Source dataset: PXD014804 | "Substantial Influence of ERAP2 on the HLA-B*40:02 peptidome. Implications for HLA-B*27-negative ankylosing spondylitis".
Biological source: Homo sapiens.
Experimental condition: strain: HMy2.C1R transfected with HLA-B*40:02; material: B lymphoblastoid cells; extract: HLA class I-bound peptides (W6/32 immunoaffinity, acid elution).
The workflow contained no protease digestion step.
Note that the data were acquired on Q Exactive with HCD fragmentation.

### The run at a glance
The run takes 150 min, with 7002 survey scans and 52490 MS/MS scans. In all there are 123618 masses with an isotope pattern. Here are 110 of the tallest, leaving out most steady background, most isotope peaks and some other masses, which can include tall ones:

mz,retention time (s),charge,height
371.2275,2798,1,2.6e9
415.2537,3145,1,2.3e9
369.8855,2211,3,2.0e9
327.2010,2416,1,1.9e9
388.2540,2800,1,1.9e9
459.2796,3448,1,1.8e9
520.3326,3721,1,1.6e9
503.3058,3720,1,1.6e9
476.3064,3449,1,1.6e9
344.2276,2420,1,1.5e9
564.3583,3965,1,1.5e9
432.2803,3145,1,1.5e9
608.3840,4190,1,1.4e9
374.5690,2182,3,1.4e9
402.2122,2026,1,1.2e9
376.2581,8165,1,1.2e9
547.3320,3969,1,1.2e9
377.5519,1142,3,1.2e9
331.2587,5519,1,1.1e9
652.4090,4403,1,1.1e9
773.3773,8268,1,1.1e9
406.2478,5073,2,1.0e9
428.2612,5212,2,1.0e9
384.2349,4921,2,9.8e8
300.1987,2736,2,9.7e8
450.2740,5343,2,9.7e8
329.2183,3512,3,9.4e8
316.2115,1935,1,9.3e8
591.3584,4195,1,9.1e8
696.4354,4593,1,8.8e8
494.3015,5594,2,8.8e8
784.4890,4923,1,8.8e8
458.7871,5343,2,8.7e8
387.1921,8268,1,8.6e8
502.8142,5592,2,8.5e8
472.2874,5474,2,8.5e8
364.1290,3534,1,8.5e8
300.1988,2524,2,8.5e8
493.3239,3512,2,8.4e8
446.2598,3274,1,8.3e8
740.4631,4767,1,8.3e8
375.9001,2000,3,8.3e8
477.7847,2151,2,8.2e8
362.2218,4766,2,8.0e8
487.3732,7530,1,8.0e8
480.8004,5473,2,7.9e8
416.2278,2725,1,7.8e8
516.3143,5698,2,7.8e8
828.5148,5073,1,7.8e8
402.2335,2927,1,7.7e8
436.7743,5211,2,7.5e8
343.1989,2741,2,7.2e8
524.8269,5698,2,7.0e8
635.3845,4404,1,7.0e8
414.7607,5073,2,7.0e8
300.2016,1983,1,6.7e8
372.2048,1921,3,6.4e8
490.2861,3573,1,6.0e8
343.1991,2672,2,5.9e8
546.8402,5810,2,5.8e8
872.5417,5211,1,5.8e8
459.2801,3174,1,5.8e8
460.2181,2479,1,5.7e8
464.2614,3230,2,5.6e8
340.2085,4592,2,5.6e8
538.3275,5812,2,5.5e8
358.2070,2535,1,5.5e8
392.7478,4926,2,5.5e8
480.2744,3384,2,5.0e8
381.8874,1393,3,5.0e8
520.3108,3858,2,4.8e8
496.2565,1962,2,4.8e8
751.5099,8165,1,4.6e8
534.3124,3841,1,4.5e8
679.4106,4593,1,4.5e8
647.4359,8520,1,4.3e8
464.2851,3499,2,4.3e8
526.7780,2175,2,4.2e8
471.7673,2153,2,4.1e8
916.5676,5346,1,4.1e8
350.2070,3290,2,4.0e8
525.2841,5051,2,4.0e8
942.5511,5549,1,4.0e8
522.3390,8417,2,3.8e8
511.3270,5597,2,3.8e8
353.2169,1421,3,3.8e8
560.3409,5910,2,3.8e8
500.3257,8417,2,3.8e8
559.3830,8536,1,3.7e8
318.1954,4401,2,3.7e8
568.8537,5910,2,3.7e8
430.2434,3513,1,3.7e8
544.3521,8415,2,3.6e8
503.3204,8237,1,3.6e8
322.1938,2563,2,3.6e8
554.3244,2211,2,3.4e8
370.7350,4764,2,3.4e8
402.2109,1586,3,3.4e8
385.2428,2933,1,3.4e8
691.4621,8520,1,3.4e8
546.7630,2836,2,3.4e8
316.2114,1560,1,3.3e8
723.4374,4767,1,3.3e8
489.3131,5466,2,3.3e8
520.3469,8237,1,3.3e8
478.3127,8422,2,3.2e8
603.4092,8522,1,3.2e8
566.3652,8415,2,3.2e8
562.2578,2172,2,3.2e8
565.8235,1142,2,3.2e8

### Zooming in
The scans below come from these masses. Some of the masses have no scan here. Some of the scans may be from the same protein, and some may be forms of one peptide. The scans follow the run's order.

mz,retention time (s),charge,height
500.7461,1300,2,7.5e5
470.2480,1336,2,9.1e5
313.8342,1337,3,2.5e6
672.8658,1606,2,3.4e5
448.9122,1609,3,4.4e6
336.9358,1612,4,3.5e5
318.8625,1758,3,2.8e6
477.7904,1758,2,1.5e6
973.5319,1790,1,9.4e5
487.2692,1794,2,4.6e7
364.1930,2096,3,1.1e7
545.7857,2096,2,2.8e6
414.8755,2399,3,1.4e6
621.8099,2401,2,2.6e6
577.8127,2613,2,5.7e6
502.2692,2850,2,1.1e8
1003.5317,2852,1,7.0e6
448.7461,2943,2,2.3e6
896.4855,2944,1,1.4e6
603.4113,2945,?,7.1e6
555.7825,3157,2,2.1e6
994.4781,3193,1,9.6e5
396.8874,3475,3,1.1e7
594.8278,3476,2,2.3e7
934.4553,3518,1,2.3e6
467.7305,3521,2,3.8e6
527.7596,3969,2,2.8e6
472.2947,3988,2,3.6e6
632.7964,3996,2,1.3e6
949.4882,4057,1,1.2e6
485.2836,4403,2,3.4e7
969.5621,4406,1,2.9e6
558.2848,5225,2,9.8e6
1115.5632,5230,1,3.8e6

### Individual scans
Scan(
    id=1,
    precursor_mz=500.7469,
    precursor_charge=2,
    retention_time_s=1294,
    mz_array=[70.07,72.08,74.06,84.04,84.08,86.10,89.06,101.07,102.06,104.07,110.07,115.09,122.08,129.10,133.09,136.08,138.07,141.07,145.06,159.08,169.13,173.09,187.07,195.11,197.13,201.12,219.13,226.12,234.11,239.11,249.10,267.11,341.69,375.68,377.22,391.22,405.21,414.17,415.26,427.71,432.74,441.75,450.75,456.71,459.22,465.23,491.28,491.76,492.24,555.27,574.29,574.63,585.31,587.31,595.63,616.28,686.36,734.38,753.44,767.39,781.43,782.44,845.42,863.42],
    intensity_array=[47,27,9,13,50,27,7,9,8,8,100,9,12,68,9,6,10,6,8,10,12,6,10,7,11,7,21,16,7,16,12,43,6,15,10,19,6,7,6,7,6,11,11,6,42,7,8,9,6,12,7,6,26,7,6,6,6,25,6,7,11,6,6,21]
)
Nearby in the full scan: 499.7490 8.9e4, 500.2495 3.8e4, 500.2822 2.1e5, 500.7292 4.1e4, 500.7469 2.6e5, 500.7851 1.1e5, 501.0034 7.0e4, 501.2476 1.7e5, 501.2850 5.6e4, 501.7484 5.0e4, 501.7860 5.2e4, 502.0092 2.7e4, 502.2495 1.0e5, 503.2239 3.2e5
Likeliest peptide: HEFKPQSGA (confidence 0.99)
Protein: Mitotic checkpoint serine/threonine-protein kinase BUB1 (BUB1, O43683)
Annotated peaks: 70.07 = imm. P; 84.04 = imm. E-H2O; 84.08 = imm. K-NH3; 101.07 = imm. Q; 102.06 = imm. E; 110.07 = imm. H; 234.11 = y3; 239.11 = a2; 249.10 = b2-H2O; 267.11 = b2; 375.68 = b6-NH3++; 414.17 = b3; 427.71 = b7++; 459.22 = y5; 492.24 = prec-NH3++; 587.31 = y6; 734.38 = y7; 767.39 = b6; 845.42 = y8-H2O; 863.42 = y8

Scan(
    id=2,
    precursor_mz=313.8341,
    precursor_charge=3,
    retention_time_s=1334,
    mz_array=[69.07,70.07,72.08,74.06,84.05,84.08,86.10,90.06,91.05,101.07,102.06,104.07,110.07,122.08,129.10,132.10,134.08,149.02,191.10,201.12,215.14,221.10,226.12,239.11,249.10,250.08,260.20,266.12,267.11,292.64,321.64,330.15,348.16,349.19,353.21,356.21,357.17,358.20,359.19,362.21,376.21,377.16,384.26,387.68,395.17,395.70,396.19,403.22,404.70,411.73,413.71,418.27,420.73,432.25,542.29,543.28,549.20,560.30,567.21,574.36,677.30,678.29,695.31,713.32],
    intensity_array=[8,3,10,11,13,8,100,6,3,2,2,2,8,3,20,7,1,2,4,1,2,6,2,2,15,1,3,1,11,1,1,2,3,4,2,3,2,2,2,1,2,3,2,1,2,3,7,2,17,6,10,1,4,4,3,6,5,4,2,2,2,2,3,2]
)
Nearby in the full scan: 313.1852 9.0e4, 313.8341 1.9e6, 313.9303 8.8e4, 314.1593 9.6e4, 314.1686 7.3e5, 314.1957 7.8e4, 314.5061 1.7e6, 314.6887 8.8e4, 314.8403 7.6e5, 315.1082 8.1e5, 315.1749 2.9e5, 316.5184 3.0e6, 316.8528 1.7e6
Likeliest peptide: IEHQGDKL (confidence 0.99)
Protein: Outer dense fiber protein 2 (ODF2, Q5BJF6)
Annotated peaks: 84.05 = imm. E-H2O; 84.08 = imm. K-NH3; 86.10 = imm. L/I; 101.07 = imm. Q; 102.06 = imm. E; 110.07 = imm. H; 132.10 = y1; 215.14 = a2; 239.11 = int(EH-CO); 249.10 = int(EH-H2O); 260.20 = y2; 266.12 = int(HQ); 267.11 = int(EH); 349.19 = y6++; 358.20 = y3-NH3; 377.16 = int(EHQ-H2O); 395.17 = int(EHQ); 395.70 = b7-H2O++; 396.19 = b7-NH3++; 404.70 = b7++; 413.71 = y7++; 432.25 = y4; 542.29 = y5-H2O; 543.28 = y5-NH3; 560.30 = y5

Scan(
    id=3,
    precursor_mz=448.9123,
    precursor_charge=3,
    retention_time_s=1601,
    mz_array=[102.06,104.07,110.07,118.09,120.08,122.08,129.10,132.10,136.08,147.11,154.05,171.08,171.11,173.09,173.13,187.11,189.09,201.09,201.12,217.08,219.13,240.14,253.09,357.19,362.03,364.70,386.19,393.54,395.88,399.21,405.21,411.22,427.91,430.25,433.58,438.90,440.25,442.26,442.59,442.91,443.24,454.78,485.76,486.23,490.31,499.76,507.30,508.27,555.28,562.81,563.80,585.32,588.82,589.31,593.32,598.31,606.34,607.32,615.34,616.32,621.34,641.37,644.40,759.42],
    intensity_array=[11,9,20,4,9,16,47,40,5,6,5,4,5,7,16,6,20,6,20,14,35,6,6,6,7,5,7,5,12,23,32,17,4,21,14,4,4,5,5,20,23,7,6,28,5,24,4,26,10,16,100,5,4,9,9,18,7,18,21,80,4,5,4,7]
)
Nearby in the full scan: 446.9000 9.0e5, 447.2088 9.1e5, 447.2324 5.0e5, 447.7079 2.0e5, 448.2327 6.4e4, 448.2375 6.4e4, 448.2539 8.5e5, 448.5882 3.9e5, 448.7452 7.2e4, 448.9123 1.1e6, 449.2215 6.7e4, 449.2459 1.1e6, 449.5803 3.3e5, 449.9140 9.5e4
Likeliest peptide: REAEERVQKSL (confidence 0.99)
Protein: Plectin (PLEC, Q15149)
Annotated peaks: 102.06 = imm. E; 132.10 = y1; 201.12 = y2-H2O; 219.13 = y2; 357.19 = b3; 386.19 = b6++; 430.25 = y7++; 442.91 = prec-H2O+++; 443.24 = prec-NH3+++; 486.23 = b4; 499.76 = b8++; 555.28 = b9-NH3++; 563.80 = b9++; 598.31 = b10-H2O++; 607.32 = b10++

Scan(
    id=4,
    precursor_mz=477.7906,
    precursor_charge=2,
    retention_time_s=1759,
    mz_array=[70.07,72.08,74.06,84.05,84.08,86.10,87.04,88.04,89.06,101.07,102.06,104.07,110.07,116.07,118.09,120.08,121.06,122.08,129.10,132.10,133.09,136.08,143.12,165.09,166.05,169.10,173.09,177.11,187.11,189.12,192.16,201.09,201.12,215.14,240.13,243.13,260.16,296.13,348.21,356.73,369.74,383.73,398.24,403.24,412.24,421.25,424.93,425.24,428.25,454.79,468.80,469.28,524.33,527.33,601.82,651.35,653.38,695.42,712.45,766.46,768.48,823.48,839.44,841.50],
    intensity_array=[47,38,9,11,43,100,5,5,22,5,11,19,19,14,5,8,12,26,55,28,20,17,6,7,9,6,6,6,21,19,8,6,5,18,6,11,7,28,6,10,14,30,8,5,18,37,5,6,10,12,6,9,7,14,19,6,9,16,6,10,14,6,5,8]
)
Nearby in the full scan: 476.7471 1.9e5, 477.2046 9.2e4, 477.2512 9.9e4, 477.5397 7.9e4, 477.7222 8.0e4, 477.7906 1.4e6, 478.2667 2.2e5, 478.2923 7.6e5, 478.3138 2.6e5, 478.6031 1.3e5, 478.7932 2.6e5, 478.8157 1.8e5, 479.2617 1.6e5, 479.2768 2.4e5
Likeliest peptide: LERKPAAGL (confidence 0.99)
Protein: Reticulon-4 (RTN4, Q9NQC3)
Annotated peaks: 70.07 = imm. P; 84.05 = imm. E-H2O; 84.08 = imm. K-NH3; 86.10 = imm. L/I; 102.06 = imm. E; 132.10 = y1; 169.10 = int(PA); 189.12 = y2; 215.14 = a2; 240.13 = int(PAA); 243.13 = b2; 260.16 = y3; 348.21 = b6++; 356.73 = y7++; 383.73 = b7++; 403.24 = b8-H2O++; 412.24 = b8++; 421.25 = y8++; 428.25 = y5; 469.28 = prec-NH3++; 527.33 = b4; 695.42 = b6; 712.45 = y7; 766.46 = b7; 823.48 = b8; 841.50 = y8

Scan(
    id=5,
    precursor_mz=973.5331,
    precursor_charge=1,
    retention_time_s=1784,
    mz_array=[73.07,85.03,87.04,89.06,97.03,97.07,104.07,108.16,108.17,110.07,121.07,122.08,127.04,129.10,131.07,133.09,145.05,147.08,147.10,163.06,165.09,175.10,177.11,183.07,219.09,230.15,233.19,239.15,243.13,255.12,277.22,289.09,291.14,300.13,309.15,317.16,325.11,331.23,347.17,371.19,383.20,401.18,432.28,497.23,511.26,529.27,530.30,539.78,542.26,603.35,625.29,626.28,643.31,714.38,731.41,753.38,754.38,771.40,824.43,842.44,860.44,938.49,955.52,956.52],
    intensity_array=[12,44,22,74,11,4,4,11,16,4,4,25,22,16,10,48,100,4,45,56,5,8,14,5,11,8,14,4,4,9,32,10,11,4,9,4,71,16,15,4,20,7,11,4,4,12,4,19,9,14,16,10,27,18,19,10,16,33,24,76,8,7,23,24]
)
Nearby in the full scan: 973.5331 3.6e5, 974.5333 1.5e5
Likeliest peptide: IEQGNTKAL (confidence 0.99)
Protein: Exosome complex component RRP41 (EXOSC4, Q9NPD3)
Annotated peaks: 243.13 = b2; 300.13 = int(QGN); 331.23 = y3; 371.19 = b3; 401.18 = int(QGNT); 432.28 = y4; 542.26 = b5; 603.35 = y6; 625.29 = b6-H2O; 626.28 = b6-NH3; 643.31 = b6; 714.38 = y7-NH3; 731.41 = y7; 753.38 = b7-H2O; 754.38 = b7-NH3; 771.40 = b7; 824.43 = b8-H2O; 842.44 = b8; 860.44 = y8; 955.52 = prec-H2O

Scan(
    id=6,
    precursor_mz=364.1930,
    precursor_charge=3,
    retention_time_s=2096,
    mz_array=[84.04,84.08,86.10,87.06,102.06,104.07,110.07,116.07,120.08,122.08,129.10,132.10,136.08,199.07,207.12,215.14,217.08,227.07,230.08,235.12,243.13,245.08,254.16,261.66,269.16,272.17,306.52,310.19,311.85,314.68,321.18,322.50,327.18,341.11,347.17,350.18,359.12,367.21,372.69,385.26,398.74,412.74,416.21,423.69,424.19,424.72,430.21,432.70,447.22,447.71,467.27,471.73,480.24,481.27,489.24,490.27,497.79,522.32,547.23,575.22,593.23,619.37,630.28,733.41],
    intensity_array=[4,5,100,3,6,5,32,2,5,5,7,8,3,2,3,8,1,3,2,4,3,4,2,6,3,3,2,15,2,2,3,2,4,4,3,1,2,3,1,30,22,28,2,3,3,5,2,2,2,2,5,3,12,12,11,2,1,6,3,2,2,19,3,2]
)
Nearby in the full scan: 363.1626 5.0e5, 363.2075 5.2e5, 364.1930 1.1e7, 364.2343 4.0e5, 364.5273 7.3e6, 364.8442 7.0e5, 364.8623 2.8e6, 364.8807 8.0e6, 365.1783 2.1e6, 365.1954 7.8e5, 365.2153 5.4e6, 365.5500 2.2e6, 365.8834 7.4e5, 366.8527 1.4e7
Likeliest peptide: IEDNPHPRL (confidence 0.99)
Protein: WD repeat-containing protein 35 (WDR35, Q9P2L0)
Annotated peaks: 84.04 = imm. E-H2O; 86.10 = imm. L/I; 87.06 = imm. N; 102.06 = imm. E; 110.07 = imm. H; 132.10 = y1; 207.12 = int(PH-CO); 215.14 = a2; 217.08 = int(ED-CO); 227.07 = int(ED-H2O); 230.08 = int(DN); 235.12 = int(PH); 243.13 = b2; 245.08 = int(ED); 254.16 = int(PR); 261.66 = y4++; 310.19 = y5++; 341.11 = int(EDN-H2O); 359.12 = int(EDN); 367.21 = y6++; 385.26 = y3; 416.21 = y7-NH3++; 424.72 = y7++; 471.73 = b8-NH3++; 480.24 = b8++; 489.24 = y8++; 522.32 = y4; 619.37 = y5; 733.41 = y6

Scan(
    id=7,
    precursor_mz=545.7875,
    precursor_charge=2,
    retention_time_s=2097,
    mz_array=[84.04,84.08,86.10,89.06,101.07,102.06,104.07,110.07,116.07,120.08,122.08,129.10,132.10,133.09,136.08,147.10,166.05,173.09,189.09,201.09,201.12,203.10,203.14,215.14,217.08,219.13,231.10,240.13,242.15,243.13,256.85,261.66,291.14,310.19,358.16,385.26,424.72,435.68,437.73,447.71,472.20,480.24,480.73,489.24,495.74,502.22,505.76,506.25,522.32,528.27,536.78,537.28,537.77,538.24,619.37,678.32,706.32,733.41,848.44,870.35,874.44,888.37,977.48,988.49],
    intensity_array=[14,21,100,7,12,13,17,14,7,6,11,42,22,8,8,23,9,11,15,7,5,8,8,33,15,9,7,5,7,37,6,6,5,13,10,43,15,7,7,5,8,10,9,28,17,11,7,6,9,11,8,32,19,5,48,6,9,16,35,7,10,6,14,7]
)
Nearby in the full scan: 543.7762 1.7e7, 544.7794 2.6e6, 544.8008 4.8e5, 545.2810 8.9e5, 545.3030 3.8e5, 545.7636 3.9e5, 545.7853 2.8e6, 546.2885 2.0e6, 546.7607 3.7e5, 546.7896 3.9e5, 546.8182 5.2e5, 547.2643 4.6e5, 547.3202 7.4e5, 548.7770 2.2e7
The same neutral mass as scan 6, in a different charge state and at about the same time. Shared peaks include scan 6's y3, y4, y4++, y5, y5++, y6, y7++ and y8++.
Likeliest peptide: IEDNPHPRL (confidence 0.99)
Protein: WD repeat-containing protein 35 (WDR35, Q9P2L0)
Annotated peaks: 84.04 = imm. E-H2O; 86.10 = imm. L/I; 102.06 = imm. E; 110.07 = imm. H; 132.10 = y1; 215.14 = a2; 243.13 = b2; 261.66 = y4++; 310.19 = y5++; 358.16 = b3; 385.26 = y3; 424.72 = y7++; 472.20 = b4; 480.24 = b8++; 480.73 = y8-NH3++; 489.24 = y8++; 522.32 = y4; 536.78 = prec-H2O++; 537.28 = prec-NH3++; 619.37 = y5; 678.32 = a6; 706.32 = b6; 733.41 = y6; 848.44 = y7; 977.48 = y8

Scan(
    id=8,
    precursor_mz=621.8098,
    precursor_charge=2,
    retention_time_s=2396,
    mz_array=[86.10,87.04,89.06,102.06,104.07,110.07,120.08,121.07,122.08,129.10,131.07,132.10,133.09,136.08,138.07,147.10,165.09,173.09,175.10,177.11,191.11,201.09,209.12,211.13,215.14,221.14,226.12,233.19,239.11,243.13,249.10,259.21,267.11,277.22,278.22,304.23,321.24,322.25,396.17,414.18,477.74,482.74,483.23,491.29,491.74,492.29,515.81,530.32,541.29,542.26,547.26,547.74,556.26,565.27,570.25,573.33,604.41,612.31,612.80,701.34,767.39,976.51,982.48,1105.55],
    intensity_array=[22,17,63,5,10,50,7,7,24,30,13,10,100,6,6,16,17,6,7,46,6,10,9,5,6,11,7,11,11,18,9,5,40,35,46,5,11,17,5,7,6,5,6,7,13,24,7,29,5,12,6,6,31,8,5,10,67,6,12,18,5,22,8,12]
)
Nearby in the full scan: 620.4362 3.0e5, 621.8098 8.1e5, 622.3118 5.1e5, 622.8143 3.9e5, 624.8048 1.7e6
Relative to scan 1, the neutral mass is about 242.13 Da heavier. Shared peaks include that scan's b2 and b3. Moved by the same mass: that scan's y5 to 701.34 (y7 here), y7 to 976.51 (y9 here), y8 to 1105.55 (y10 here).
Likeliest peptide: HEFKPQSGAEI (confidence 0.99)
Protein: Mitotic checkpoint serine/threonine-protein kinase BUB1 (BUB1, O43683)
Annotated peaks: 86.10 = imm. L/I; 102.06 = imm. E; 110.07 = imm. H; 120.08 = imm. F; 132.10 = y1; 239.11 = a2; 243.13 = y2-H2O; 249.10 = b2-H2O; 267.11 = b2; 396.17 = b3-H2O; 414.18 = b3; 482.74 = b9-H2O++; 483.23 = b9-NH3++; 491.74 = b9++; 547.26 = b10-H2O++; 547.74 = b10-NH3++; 556.26 = b10++; 612.80 = prec-H2O++; 701.34 = y7; 976.51 = y9; 982.48 = b9; 1105.55 = y10

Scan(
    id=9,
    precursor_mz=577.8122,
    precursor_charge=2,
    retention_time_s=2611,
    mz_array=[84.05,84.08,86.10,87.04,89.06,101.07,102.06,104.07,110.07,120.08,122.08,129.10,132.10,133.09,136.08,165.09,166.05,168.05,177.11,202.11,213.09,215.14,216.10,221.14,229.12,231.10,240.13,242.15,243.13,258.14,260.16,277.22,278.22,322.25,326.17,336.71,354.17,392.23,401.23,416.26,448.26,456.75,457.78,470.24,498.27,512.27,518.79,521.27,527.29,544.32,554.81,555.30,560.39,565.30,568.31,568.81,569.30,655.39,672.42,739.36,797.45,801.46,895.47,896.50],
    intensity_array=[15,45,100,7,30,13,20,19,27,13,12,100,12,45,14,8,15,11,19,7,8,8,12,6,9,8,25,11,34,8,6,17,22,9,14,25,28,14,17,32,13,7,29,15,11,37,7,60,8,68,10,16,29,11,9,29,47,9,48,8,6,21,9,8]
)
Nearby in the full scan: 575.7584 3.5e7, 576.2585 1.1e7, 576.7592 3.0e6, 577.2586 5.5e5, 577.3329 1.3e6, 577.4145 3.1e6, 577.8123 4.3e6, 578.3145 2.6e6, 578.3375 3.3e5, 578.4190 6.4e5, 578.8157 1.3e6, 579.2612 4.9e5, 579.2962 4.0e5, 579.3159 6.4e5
Likeliest peptide: [Gln->pyro-Glu]-QELEKQRQL (confidence 0.99)
Protein: Plectin (PLEC, Q15149)
Annotated peaks: 84.05 = a1; 84.08 = imm. K-NH3; 86.10 = imm. L/I; 101.07 = imm. Q; 102.06 = imm. E; 132.10 = y1; 213.09 = a2; 240.13 = int(EK-H2O); 242.15 = y2-H2O; 243.13 = y2-NH3; 258.14 = int(EK); 260.16 = y2; 326.17 = a3; 336.71 = y5++; 354.17 = b3; 392.23 = y6-H2O++; 401.23 = y6++; 416.26 = y3; 457.78 = y7++; 512.27 = b8++; 527.29 = y4-NH3; 544.32 = y4; 568.81 = prec-H2O++; 569.30 = prec-NH3++; 655.39 = y5-NH3; 672.42 = y5; 739.36 = b6; 801.46 = y6; 895.47 = b7

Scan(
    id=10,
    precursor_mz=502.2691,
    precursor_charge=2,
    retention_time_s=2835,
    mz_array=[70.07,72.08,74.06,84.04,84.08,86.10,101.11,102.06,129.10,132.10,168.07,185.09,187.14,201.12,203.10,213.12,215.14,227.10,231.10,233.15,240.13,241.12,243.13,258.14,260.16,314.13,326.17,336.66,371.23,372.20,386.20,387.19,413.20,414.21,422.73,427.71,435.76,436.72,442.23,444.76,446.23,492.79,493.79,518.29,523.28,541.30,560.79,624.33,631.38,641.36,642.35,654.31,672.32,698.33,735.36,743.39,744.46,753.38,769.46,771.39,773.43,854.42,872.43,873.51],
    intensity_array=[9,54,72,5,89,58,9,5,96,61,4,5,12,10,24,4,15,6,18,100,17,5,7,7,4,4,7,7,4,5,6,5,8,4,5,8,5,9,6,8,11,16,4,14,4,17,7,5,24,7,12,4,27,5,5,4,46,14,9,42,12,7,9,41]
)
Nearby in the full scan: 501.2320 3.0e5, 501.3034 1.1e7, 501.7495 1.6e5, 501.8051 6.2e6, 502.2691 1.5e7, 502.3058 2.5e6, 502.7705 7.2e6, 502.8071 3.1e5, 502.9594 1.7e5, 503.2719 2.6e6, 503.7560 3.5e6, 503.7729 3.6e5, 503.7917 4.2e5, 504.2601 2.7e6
Likeliest peptide: TEKSPEVTL (confidence 0.99)
Protein: Interleukin-12 receptor subunit beta-1 (IL12RB1, P42701)
Annotated peaks: 70.07 = imm. P; 72.08 = imm. V; 74.06 = a1; 84.04 = imm. E-H2O; 84.08 = imm. K-NH3; 86.10 = imm. L/I; 101.11 = imm. K; 102.06 = imm. E; 132.10 = y1; 185.09 = int(SP); 201.12 = int(VT); 203.10 = a2; 215.14 = y2-H2O; 227.10 = int(PE); 231.10 = b2; 233.15 = y2; 240.13 = int(EK-H2O); 258.14 = int(EK); 314.13 = int(SPE); 326.17 = int(PEV); 336.66 = b6++; 386.20 = b7++; 413.20 = int(SPEV); 427.71 = b8-H2O++; 436.72 = b8++; 442.23 = int(EKSP); 446.23 = b4; 654.31 = b6-H2O; 672.32 = b6; 743.39 = a7; 753.38 = b7-H2O; 771.39 = b7; 773.43 = y7; 854.42 = b8-H2O; 872.43 = b8

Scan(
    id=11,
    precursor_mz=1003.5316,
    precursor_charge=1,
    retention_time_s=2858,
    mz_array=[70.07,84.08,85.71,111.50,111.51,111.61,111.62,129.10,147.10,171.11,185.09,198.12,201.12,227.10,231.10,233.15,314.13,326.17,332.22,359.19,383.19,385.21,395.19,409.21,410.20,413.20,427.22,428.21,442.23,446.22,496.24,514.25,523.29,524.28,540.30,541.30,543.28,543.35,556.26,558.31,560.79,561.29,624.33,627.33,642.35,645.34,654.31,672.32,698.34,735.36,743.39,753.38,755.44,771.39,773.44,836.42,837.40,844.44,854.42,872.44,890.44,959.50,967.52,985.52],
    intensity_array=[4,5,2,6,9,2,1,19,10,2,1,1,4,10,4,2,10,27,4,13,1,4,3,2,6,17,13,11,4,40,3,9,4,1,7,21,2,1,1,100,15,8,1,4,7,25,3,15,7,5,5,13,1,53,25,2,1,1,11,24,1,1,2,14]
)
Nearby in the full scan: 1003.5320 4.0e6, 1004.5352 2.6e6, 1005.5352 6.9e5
The same neutral mass as scan 10, at another charge and at about the same time. The peaks in common include that scan's b2, b4, b6, b7, b8, y2 and y7.
Likeliest peptide: TEKSPEVTL (confidence 0.99)
Protein: Interleukin-12 receptor subunit beta-1 (IL12RB1, P42701)
Annotated peaks: 70.07 = imm. P; 84.08 = imm. K-NH3; 185.09 = int(SP); 201.12 = int(VT); 227.10 = int(PE); 231.10 = b2; 233.15 = y2; 314.13 = int(SPE); 326.17 = int(PEV); 332.22 = y3; 359.19 = b3; 413.20 = int(SPEV); 427.22 = int(PEVT); 428.21 = b4-H2O; 442.23 = int(EKSP); 446.22 = b4; 540.30 = y5-H2O; 543.28 = b5; 558.31 = y5; 627.33 = y6-H2O; 645.34 = y6; 654.31 = b6-H2O; 672.32 = b6; 743.39 = a7; 753.38 = b7-H2O; 755.44 = y7-H2O; 771.39 = b7; 773.44 = y7; 844.44 = a8; 854.42 = b8-H2O; 872.44 = b8; 985.52 = prec-H2O

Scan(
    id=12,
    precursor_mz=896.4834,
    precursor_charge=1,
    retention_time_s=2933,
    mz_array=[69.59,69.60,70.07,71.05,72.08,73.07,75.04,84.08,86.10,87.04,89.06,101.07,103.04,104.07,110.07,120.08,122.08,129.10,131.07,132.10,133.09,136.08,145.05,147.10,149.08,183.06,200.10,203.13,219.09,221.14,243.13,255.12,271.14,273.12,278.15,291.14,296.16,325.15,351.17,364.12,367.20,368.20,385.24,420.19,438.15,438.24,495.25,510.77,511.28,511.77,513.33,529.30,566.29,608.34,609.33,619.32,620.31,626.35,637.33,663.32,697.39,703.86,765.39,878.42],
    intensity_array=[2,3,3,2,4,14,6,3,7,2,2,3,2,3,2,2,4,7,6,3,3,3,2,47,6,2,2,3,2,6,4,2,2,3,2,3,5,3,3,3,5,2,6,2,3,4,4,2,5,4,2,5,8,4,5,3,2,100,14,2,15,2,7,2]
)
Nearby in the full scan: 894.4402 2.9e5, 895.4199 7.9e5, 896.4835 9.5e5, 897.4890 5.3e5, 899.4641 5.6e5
Likeliest peptide: AQAPPTAQL (confidence 0.99)
Protein: Transcriptional activator Myb (MYB, P10242)
Annotated peaks: 70.07 = imm. P; 86.10 = imm. L/I; 101.07 = imm. Q; 132.10 = y1; 200.10 = b2; 271.14 = b3; 278.15 = int(PPT-H2O); 296.16 = int(PPT); 351.17 = b4-NH3; 367.20 = int(APPT); 368.20 = b4; 495.25 = int(PPTAQ); 529.30 = y5; 566.29 = b6; 608.34 = y6-H2O; 609.33 = y6-NH3; 619.32 = b7-H2O; 620.31 = b7-NH3; 626.35 = y6; 637.33 = b7; 697.39 = y7; 765.39 = b8

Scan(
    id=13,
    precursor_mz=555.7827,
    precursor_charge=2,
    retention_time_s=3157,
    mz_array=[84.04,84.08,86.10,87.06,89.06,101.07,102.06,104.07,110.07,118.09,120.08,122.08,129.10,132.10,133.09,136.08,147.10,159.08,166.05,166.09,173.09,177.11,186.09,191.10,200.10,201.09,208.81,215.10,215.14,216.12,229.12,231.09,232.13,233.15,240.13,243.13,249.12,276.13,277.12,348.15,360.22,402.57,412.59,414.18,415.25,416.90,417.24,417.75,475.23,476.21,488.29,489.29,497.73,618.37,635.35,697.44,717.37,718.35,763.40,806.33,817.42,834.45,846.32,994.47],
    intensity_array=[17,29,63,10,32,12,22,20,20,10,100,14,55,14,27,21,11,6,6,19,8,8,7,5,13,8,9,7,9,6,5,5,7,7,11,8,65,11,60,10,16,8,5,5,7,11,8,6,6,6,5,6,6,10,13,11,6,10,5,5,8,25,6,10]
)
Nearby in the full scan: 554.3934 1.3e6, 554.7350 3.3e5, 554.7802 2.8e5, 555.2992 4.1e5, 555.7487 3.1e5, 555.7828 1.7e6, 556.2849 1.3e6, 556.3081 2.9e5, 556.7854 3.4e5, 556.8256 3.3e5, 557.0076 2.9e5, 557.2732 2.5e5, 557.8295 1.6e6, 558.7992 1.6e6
Likeliest peptide: FEAQFQKNV (confidence 0.99)
Protein: Mitotic checkpoint serine/threonine-protein kinase BUB1 (BUB1, O43683)
Annotated peaks: 84.04 = imm. E-H2O; 84.08 = imm. K-NH3; 87.06 = imm. N; 101.07 = imm. Q; 102.06 = imm. E; 118.09 = y1; 120.08 = imm. F; 215.10 = y2-NH3; 232.13 = y2; 249.12 = a2; 277.12 = b2; 348.15 = b3; 360.22 = y3; 475.23 = int(AQFQ); 476.21 = b4; 488.29 = y4; 635.35 = y5; 763.40 = y6; 817.42 = y7-NH3; 834.45 = y7

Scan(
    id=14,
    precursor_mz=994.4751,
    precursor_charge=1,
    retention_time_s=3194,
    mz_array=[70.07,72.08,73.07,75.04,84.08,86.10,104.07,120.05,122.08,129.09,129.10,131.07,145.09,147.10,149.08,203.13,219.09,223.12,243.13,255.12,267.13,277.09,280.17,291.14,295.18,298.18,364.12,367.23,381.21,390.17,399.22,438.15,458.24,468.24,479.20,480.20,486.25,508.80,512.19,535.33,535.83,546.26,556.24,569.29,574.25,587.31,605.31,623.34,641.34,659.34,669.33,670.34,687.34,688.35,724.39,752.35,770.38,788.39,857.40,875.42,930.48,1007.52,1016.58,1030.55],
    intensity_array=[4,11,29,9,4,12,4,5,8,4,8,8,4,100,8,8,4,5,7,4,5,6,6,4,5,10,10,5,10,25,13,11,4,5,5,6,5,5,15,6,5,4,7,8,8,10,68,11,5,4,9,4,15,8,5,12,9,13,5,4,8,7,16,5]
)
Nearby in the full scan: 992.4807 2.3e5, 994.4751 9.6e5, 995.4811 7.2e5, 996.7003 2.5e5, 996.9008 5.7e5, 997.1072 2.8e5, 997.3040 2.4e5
Likeliest peptide: LEM[Oxidation]PSLTST (confidence 0.99)
Protein: Transcriptional activator Myb (MYB, P10242)
Annotated peaks: 70.07 = imm. P; 86.10 = imm. L/I; 243.13 = b2; 280.17 = int(PSL-H2O); 298.18 = int(PSL); 390.17 = b3; 399.22 = int(PSLT); 486.25 = int(PSLTS); 546.26 = a5; 556.24 = b5-H2O; 574.25 = b5; 587.31 = y6-H2O; 605.31 = y6; 623.34 = b6-CH4SO; 659.34 = a6; 669.33 = b6-H2O; 687.34 = b6; 688.35 = y7-CH4SO; 724.39 = b7-CH4SO; 752.35 = y7; 770.38 = b7-H2O; 788.39 = b7; 857.40 = b8-H2O; 875.42 = b8; 930.48 = prec-CH4SO

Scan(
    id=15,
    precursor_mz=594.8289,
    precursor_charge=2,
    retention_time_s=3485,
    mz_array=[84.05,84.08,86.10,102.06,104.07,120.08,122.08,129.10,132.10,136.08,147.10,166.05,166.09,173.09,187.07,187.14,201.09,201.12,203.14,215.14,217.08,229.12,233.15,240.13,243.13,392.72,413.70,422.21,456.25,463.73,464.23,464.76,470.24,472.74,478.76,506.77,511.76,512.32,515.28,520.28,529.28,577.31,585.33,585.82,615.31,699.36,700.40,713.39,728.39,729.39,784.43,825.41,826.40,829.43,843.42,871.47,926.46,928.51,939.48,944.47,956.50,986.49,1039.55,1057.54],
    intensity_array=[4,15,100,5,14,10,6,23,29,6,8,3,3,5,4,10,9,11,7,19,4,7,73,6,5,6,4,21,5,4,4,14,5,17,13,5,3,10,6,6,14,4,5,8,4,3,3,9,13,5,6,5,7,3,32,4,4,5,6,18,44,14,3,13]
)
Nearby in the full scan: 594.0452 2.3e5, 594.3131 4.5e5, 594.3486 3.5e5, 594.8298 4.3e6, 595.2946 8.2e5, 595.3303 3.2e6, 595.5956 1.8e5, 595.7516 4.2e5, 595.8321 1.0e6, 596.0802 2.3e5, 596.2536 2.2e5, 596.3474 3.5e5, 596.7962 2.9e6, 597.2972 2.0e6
Likeliest peptide: KEKDNIDITL (confidence 0.99)
Protein: ADP-ribosylation factor-like protein 8B (ARL8B, Q9NVJ2) (or a close relative)
Annotated peaks: 84.05 = imm. E-H2O; 84.08 = imm. K-NH3; 86.10 = imm. L/I; 102.06 = imm. E; 132.10 = y1; 201.12 = int(ID-CO); 215.14 = y2-H2O; 229.12 = int(ID); 233.15 = y2; 240.13 = b2-H2O; 413.70 = b7-NH3++; 422.21 = b7++; 456.25 = int(NIDI); 470.24 = b8-NH3++; 478.76 = b8++; 520.28 = b9-H2O++; 529.28 = b9++; 585.82 = prec-H2O++; 615.31 = b5; 700.40 = a6; 728.39 = b6; 825.41 = b7-H2O; 826.40 = b7-NH3; 843.42 = b7; 928.51 = a8; 939.48 = b8-NH3; 956.50 = b8; 1039.55 = b9-H2O; 1057.54 = b9

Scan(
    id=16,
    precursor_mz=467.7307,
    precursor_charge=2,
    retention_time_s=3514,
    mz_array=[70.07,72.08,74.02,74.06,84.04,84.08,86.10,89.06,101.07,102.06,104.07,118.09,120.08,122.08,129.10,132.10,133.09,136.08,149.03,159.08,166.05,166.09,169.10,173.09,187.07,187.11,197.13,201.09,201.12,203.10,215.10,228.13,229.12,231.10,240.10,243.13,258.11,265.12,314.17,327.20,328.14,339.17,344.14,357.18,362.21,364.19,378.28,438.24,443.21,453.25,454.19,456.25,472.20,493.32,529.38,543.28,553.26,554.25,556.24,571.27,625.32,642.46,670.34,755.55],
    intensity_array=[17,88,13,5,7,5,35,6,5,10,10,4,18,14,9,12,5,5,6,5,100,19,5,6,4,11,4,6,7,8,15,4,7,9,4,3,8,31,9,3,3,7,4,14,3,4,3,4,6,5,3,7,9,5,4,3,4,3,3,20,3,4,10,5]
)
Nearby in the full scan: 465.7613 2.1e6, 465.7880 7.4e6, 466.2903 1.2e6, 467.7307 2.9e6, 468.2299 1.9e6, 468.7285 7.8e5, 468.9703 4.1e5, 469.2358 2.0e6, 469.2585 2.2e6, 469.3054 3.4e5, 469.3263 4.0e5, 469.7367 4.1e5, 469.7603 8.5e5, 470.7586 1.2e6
Likeliest peptide: VDVEQVVM[Oxidation] (confidence 0.99)
Protein: Mitotic checkpoint serine/threonine-protein kinase BUB1 (BUB1, O43683)
Annotated peaks: 72.08 = imm. V; 84.04 = imm. E-H2O; 101.07 = imm. Q; 102.06 = imm. E; 166.05 = y1; 187.11 = a2; 201.12 = y2-CH4SO; 215.10 = b2; 228.13 = int(QV); 229.12 = int(VE); 240.10 = int(EQ-H2O); 258.11 = int(EQ); 265.12 = y2; 314.17 = b3; 327.20 = int(QVV); 339.17 = int(VEQ-H2O); 344.14 = int(DVE); 357.18 = int(VEQ); 364.19 = y3; 443.21 = b4; 456.25 = int(VEQV); 472.20 = int(DVEQ); 543.28 = a5; 553.26 = b5-H2O; 554.25 = b5-NH3; 571.27 = b5; 670.34 = b6

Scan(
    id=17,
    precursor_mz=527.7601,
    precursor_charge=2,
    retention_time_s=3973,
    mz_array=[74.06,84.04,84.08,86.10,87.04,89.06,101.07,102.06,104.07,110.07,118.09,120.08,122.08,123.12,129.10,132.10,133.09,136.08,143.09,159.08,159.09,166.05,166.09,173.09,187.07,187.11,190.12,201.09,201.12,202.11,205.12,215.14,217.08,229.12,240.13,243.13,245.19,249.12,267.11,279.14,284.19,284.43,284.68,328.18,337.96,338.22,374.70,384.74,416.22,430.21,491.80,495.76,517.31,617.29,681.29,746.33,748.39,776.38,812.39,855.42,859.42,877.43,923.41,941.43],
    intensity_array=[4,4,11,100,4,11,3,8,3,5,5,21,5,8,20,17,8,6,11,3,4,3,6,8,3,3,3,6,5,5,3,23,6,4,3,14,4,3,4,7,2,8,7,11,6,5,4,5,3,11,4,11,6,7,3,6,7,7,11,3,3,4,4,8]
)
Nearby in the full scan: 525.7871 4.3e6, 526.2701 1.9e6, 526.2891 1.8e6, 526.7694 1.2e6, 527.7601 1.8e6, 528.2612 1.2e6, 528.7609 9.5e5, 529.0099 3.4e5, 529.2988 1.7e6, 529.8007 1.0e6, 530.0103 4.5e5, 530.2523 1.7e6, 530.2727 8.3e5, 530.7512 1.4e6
Likeliest peptide: IEKEEFM[Oxidation]L (confidence 0.98)
Protein: A-kinase anchor protein 11 (AKAP11, Q9UKA4)
Annotated peaks: 84.04 = imm. E-H2O; 84.08 = imm. K-NH3; 86.10 = imm. L/I; 102.06 = imm. E; 120.08 = imm. F; 132.10 = y1; 215.14 = a2; 243.13 = b2; 279.14 = y2; 495.76 = prec-CH4SO++; 748.39 = a6; 776.38 = b6; 812.39 = y6; 859.42 = b7-CH4SO; 877.43 = y7-CH4SO; 923.41 = b7; 941.43 = y7

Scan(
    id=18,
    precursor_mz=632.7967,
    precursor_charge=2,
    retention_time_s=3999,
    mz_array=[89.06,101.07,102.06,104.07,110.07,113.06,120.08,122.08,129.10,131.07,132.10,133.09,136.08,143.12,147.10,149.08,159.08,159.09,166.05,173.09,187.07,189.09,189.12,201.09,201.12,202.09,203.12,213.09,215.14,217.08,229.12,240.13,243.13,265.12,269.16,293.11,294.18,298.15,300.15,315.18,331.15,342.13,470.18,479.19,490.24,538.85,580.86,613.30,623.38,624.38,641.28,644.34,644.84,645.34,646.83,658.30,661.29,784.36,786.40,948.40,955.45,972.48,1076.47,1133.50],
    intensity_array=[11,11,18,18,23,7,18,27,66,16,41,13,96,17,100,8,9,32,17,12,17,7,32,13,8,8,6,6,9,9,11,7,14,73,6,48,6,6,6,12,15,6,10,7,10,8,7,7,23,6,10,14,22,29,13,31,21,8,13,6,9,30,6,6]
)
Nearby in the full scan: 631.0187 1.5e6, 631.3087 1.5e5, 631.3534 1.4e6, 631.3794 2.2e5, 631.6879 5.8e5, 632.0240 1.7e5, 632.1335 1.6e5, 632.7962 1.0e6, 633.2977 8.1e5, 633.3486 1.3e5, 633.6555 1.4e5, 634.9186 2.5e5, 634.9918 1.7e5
Likeliest peptide: YEWKPDEQGL (confidence 0.99)
Protein: Transportin-1 (TNPO1, Q92973)
Annotated peaks: 101.07 = imm. Q; 102.06 = imm. E; 132.10 = y1; 136.08 = imm. Y; 159.09 = imm. W; 189.12 = y2; 265.12 = a2; 293.11 = b2; 300.15 = y3-NH3; 342.13 = int(PDE); 479.19 = b3; 641.28 = y6-NH3; 658.30 = y6; 786.40 = y7; 948.40 = b7; 955.45 = y8-NH3; 972.48 = y8; 1076.47 = b8; 1133.50 = b9

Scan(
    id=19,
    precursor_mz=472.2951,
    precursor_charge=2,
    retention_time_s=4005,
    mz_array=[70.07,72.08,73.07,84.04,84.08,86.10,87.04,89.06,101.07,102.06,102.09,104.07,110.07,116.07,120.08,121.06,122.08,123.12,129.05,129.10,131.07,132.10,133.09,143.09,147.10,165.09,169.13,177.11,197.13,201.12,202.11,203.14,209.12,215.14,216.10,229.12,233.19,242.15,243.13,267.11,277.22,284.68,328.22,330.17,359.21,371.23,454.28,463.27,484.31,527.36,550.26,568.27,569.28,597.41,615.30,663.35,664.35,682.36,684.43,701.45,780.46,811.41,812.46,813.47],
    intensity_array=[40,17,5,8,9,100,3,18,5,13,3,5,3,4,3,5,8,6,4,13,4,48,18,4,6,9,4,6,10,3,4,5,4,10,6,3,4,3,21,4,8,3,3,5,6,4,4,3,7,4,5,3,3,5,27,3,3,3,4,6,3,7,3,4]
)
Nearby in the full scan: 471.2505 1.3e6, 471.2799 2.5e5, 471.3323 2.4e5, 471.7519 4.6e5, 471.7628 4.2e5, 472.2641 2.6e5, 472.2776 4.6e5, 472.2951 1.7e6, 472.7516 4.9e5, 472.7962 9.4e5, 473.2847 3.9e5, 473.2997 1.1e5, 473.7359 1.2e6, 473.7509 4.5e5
Likeliest peptide: LEKLISQI (confidence 0.65) / LEKIISQL (confidence 0.20)
Protein: Lymphoid-specific helicase (HELLS, Q9NRZ9) (or a close relative)
Annotated peaks, assuming the first: 84.04 = imm. E-H2O; 84.08 = imm. K-NH3; 86.10 = imm. L/I; 101.07 = imm. Q; 102.06 = imm. E; 132.10 = y1; 215.14 = a2; 242.15 = y2-H2O; 243.13 = b2; 330.17 = y3-NH3; 371.23 = b3; 484.31 = b4; 597.41 = b5; 684.43 = b6; 701.45 = y6; 813.47 = y7-NH3

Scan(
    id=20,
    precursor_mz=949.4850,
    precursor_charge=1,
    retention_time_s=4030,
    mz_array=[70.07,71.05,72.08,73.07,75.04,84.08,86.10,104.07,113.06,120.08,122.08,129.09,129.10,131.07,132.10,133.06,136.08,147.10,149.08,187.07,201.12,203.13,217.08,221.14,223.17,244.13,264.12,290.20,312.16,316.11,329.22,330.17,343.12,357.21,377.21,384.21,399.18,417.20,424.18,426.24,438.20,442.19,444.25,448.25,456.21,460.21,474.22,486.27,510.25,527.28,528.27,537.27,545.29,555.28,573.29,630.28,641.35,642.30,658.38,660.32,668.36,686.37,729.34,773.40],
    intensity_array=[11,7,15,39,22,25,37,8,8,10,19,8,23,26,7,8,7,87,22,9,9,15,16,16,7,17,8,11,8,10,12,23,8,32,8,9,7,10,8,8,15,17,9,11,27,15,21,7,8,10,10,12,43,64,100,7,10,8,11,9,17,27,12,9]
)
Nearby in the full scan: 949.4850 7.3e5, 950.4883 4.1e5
Likeliest peptide: SELSGVISSA (confidence 0.99)
Protein: Mitotic checkpoint serine/threonine-protein kinase BUB1 (BUB1, O43683)
Annotated peaks: 72.08 = imm. V; 86.10 = imm. L/I; 217.08 = b2; 244.13 = int(SGV); 264.12 = y3; 330.17 = b3; 357.21 = int(LSGV); 377.21 = y4; 417.20 = b4; 456.21 = b5-H2O; 474.22 = b5; 545.29 = a6; 555.28 = b6-H2O; 573.29 = b6; 658.38 = a7; 668.36 = b7-H2O; 686.37 = b7; 773.40 = b8

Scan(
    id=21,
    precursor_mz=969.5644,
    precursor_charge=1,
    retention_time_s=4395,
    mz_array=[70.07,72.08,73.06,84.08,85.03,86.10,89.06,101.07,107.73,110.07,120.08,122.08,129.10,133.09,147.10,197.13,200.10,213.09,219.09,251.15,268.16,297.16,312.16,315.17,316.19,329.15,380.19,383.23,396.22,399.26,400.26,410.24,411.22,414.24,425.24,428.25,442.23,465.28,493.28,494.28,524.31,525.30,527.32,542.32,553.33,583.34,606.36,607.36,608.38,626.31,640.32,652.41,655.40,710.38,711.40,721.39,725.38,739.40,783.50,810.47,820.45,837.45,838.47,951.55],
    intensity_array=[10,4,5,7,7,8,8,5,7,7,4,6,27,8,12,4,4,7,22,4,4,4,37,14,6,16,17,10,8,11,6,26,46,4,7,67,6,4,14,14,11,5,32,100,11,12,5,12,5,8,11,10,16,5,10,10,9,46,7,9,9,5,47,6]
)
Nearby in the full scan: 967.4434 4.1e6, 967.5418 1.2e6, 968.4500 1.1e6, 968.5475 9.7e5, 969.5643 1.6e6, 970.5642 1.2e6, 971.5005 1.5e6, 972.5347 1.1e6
Likeliest peptide: GEKLPDVVL (confidence 0.99)
Protein: DNA-directed RNA polymerase III subunit RPC7 (POLR3G, O15318)
Annotated peaks: 70.07 = imm. P; 72.08 = imm. V; 84.08 = imm. K-NH3; 86.10 = imm. L/I; 213.09 = int(PD); 312.16 = int(PDV); 315.17 = b3; 400.26 = a4; 410.24 = b4-H2O; 411.22 = b4-NH3; 425.24 = int(LPDV); 428.25 = b4; 524.31 = y5-H2O; 525.30 = b5; 542.32 = y5; 640.32 = b6; 655.40 = y6; 711.40 = a7; 721.39 = b7-H2O; 739.40 = b7; 783.50 = y7; 810.47 = a8; 820.45 = b8-H2O; 838.47 = b8; 951.55 = prec-H2O

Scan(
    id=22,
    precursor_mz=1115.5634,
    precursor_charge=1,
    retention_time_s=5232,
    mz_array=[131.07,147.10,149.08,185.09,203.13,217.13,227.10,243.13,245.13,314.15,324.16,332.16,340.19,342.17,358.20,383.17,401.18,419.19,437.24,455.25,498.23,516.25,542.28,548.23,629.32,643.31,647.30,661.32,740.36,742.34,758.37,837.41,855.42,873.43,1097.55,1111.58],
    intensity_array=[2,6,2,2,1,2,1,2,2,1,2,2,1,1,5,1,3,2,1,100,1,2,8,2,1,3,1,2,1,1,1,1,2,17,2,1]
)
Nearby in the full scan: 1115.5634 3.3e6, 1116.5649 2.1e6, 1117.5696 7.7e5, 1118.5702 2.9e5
Likeliest peptide: IEPFSSPPEL (confidence 0.99)
Protein: Elongin-B (ELOB, Q15370)
Annotated peaks: 185.09 = int(SP); 217.13 = int(PF-CO); 227.10 = int(EP); 243.13 = b2; 245.13 = int(PF); 314.15 = int(PFS-H2O); 324.16 = int(PPE); 332.16 = int(PFS); 340.19 = b3; 358.20 = y3; 419.19 = int(PFSS); 437.24 = y4-H2O; 455.25 = y4; 516.25 = int(PFSSP); 542.28 = y5; 629.32 = y6; 643.31 = b6-H2O; 661.32 = b6; 740.36 = b7-H2O; 758.37 = b7; 837.41 = b8-H2O; 855.42 = b8; 873.43 = y8; 1097.55 = prec-H2O

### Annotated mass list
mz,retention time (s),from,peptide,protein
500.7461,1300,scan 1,HEFKPQSGA,BUB1
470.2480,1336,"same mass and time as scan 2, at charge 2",IEHQGDKL,ODF2
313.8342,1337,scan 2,IEHQGDKL,ODF2
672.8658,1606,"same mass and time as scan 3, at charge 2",REAEERVQKSL,PLEC
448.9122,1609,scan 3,REAEERVQKSL,PLEC
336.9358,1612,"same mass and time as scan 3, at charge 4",REAEERVQKSL,PLEC
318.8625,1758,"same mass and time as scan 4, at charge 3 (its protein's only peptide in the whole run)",LERKPAAGL,RTN4 (rests on one peptide)
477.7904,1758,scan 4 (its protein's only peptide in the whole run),LERKPAAGL,RTN4 (rests on one peptide)
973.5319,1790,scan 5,IEQGNTKAL,EXOSC4
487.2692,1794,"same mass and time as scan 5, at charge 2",IEQGNTKAL,EXOSC4
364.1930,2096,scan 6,IEDNPHPRL,WDR35
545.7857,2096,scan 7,IEDNPHPRL,WDR35
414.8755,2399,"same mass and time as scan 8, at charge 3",HEFKPQSGAEI,BUB1
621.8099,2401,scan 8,HEFKPQSGAEI,BUB1
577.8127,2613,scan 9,[Gln->pyro-Glu]-QELEKQRQL,PLEC
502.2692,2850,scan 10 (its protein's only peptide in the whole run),TEKSPEVTL,IL12RB1 (rests on one peptide)
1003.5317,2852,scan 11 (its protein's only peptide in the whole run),TEKSPEVTL,IL12RB1 (rests on one peptide)
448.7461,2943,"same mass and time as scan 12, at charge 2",AQAPPTAQL,MYB
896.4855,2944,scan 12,AQAPPTAQL,MYB
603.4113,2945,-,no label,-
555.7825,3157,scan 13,FEAQFQKNV,BUB1
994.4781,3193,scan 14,LEM[Oxidation]PSLTST,MYB
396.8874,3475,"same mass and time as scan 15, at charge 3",KEKDNIDITL,ARL8B (or a close relative)
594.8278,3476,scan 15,KEKDNIDITL,ARL8B (or a close relative)
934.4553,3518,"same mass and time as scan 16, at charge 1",VDVEQVVM[Oxidation],BUB1
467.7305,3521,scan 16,VDVEQVVM[Oxidation],BUB1
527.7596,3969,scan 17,IEKEEFM[Oxidation]L,AKAP11
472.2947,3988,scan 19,LEKLISQI (I or L uncertain),HELLS (or a close relative)
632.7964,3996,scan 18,YEWKPDEQGL,TNPO1
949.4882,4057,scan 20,SELSGVISSA,BUB1
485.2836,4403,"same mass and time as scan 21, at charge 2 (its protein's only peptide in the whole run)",GEKLPDVVL,POLR3G (rests on one peptide)
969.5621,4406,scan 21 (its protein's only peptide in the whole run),GEKLPDVVL,POLR3G (rests on one peptide)
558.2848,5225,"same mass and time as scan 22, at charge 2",IEPFSSPPEL,ELOB
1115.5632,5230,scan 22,IEPFSSPPEL,ELOB

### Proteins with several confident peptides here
- Scans 1, 8, 13, 16 and 20: 5 peptides of Mitotic checkpoint serine/threonine-protein kinase BUB1 (BUB1, O43683). These scans cover residues 191-200, 229-236, 413-423 and 500-508 of its 1085 residues.
- Scans 3 and 9: 2 peptides of Plectin (PLEC, Q15149). These scans cover residues 1829-1837 and 2121-2131 of its 4684 residues.
- Scans 12 and 14: 2 peptides of Transcriptional activator Myb (MYB, P10242). These scans cover residues 224-232 and 414-422 of its 640 residues.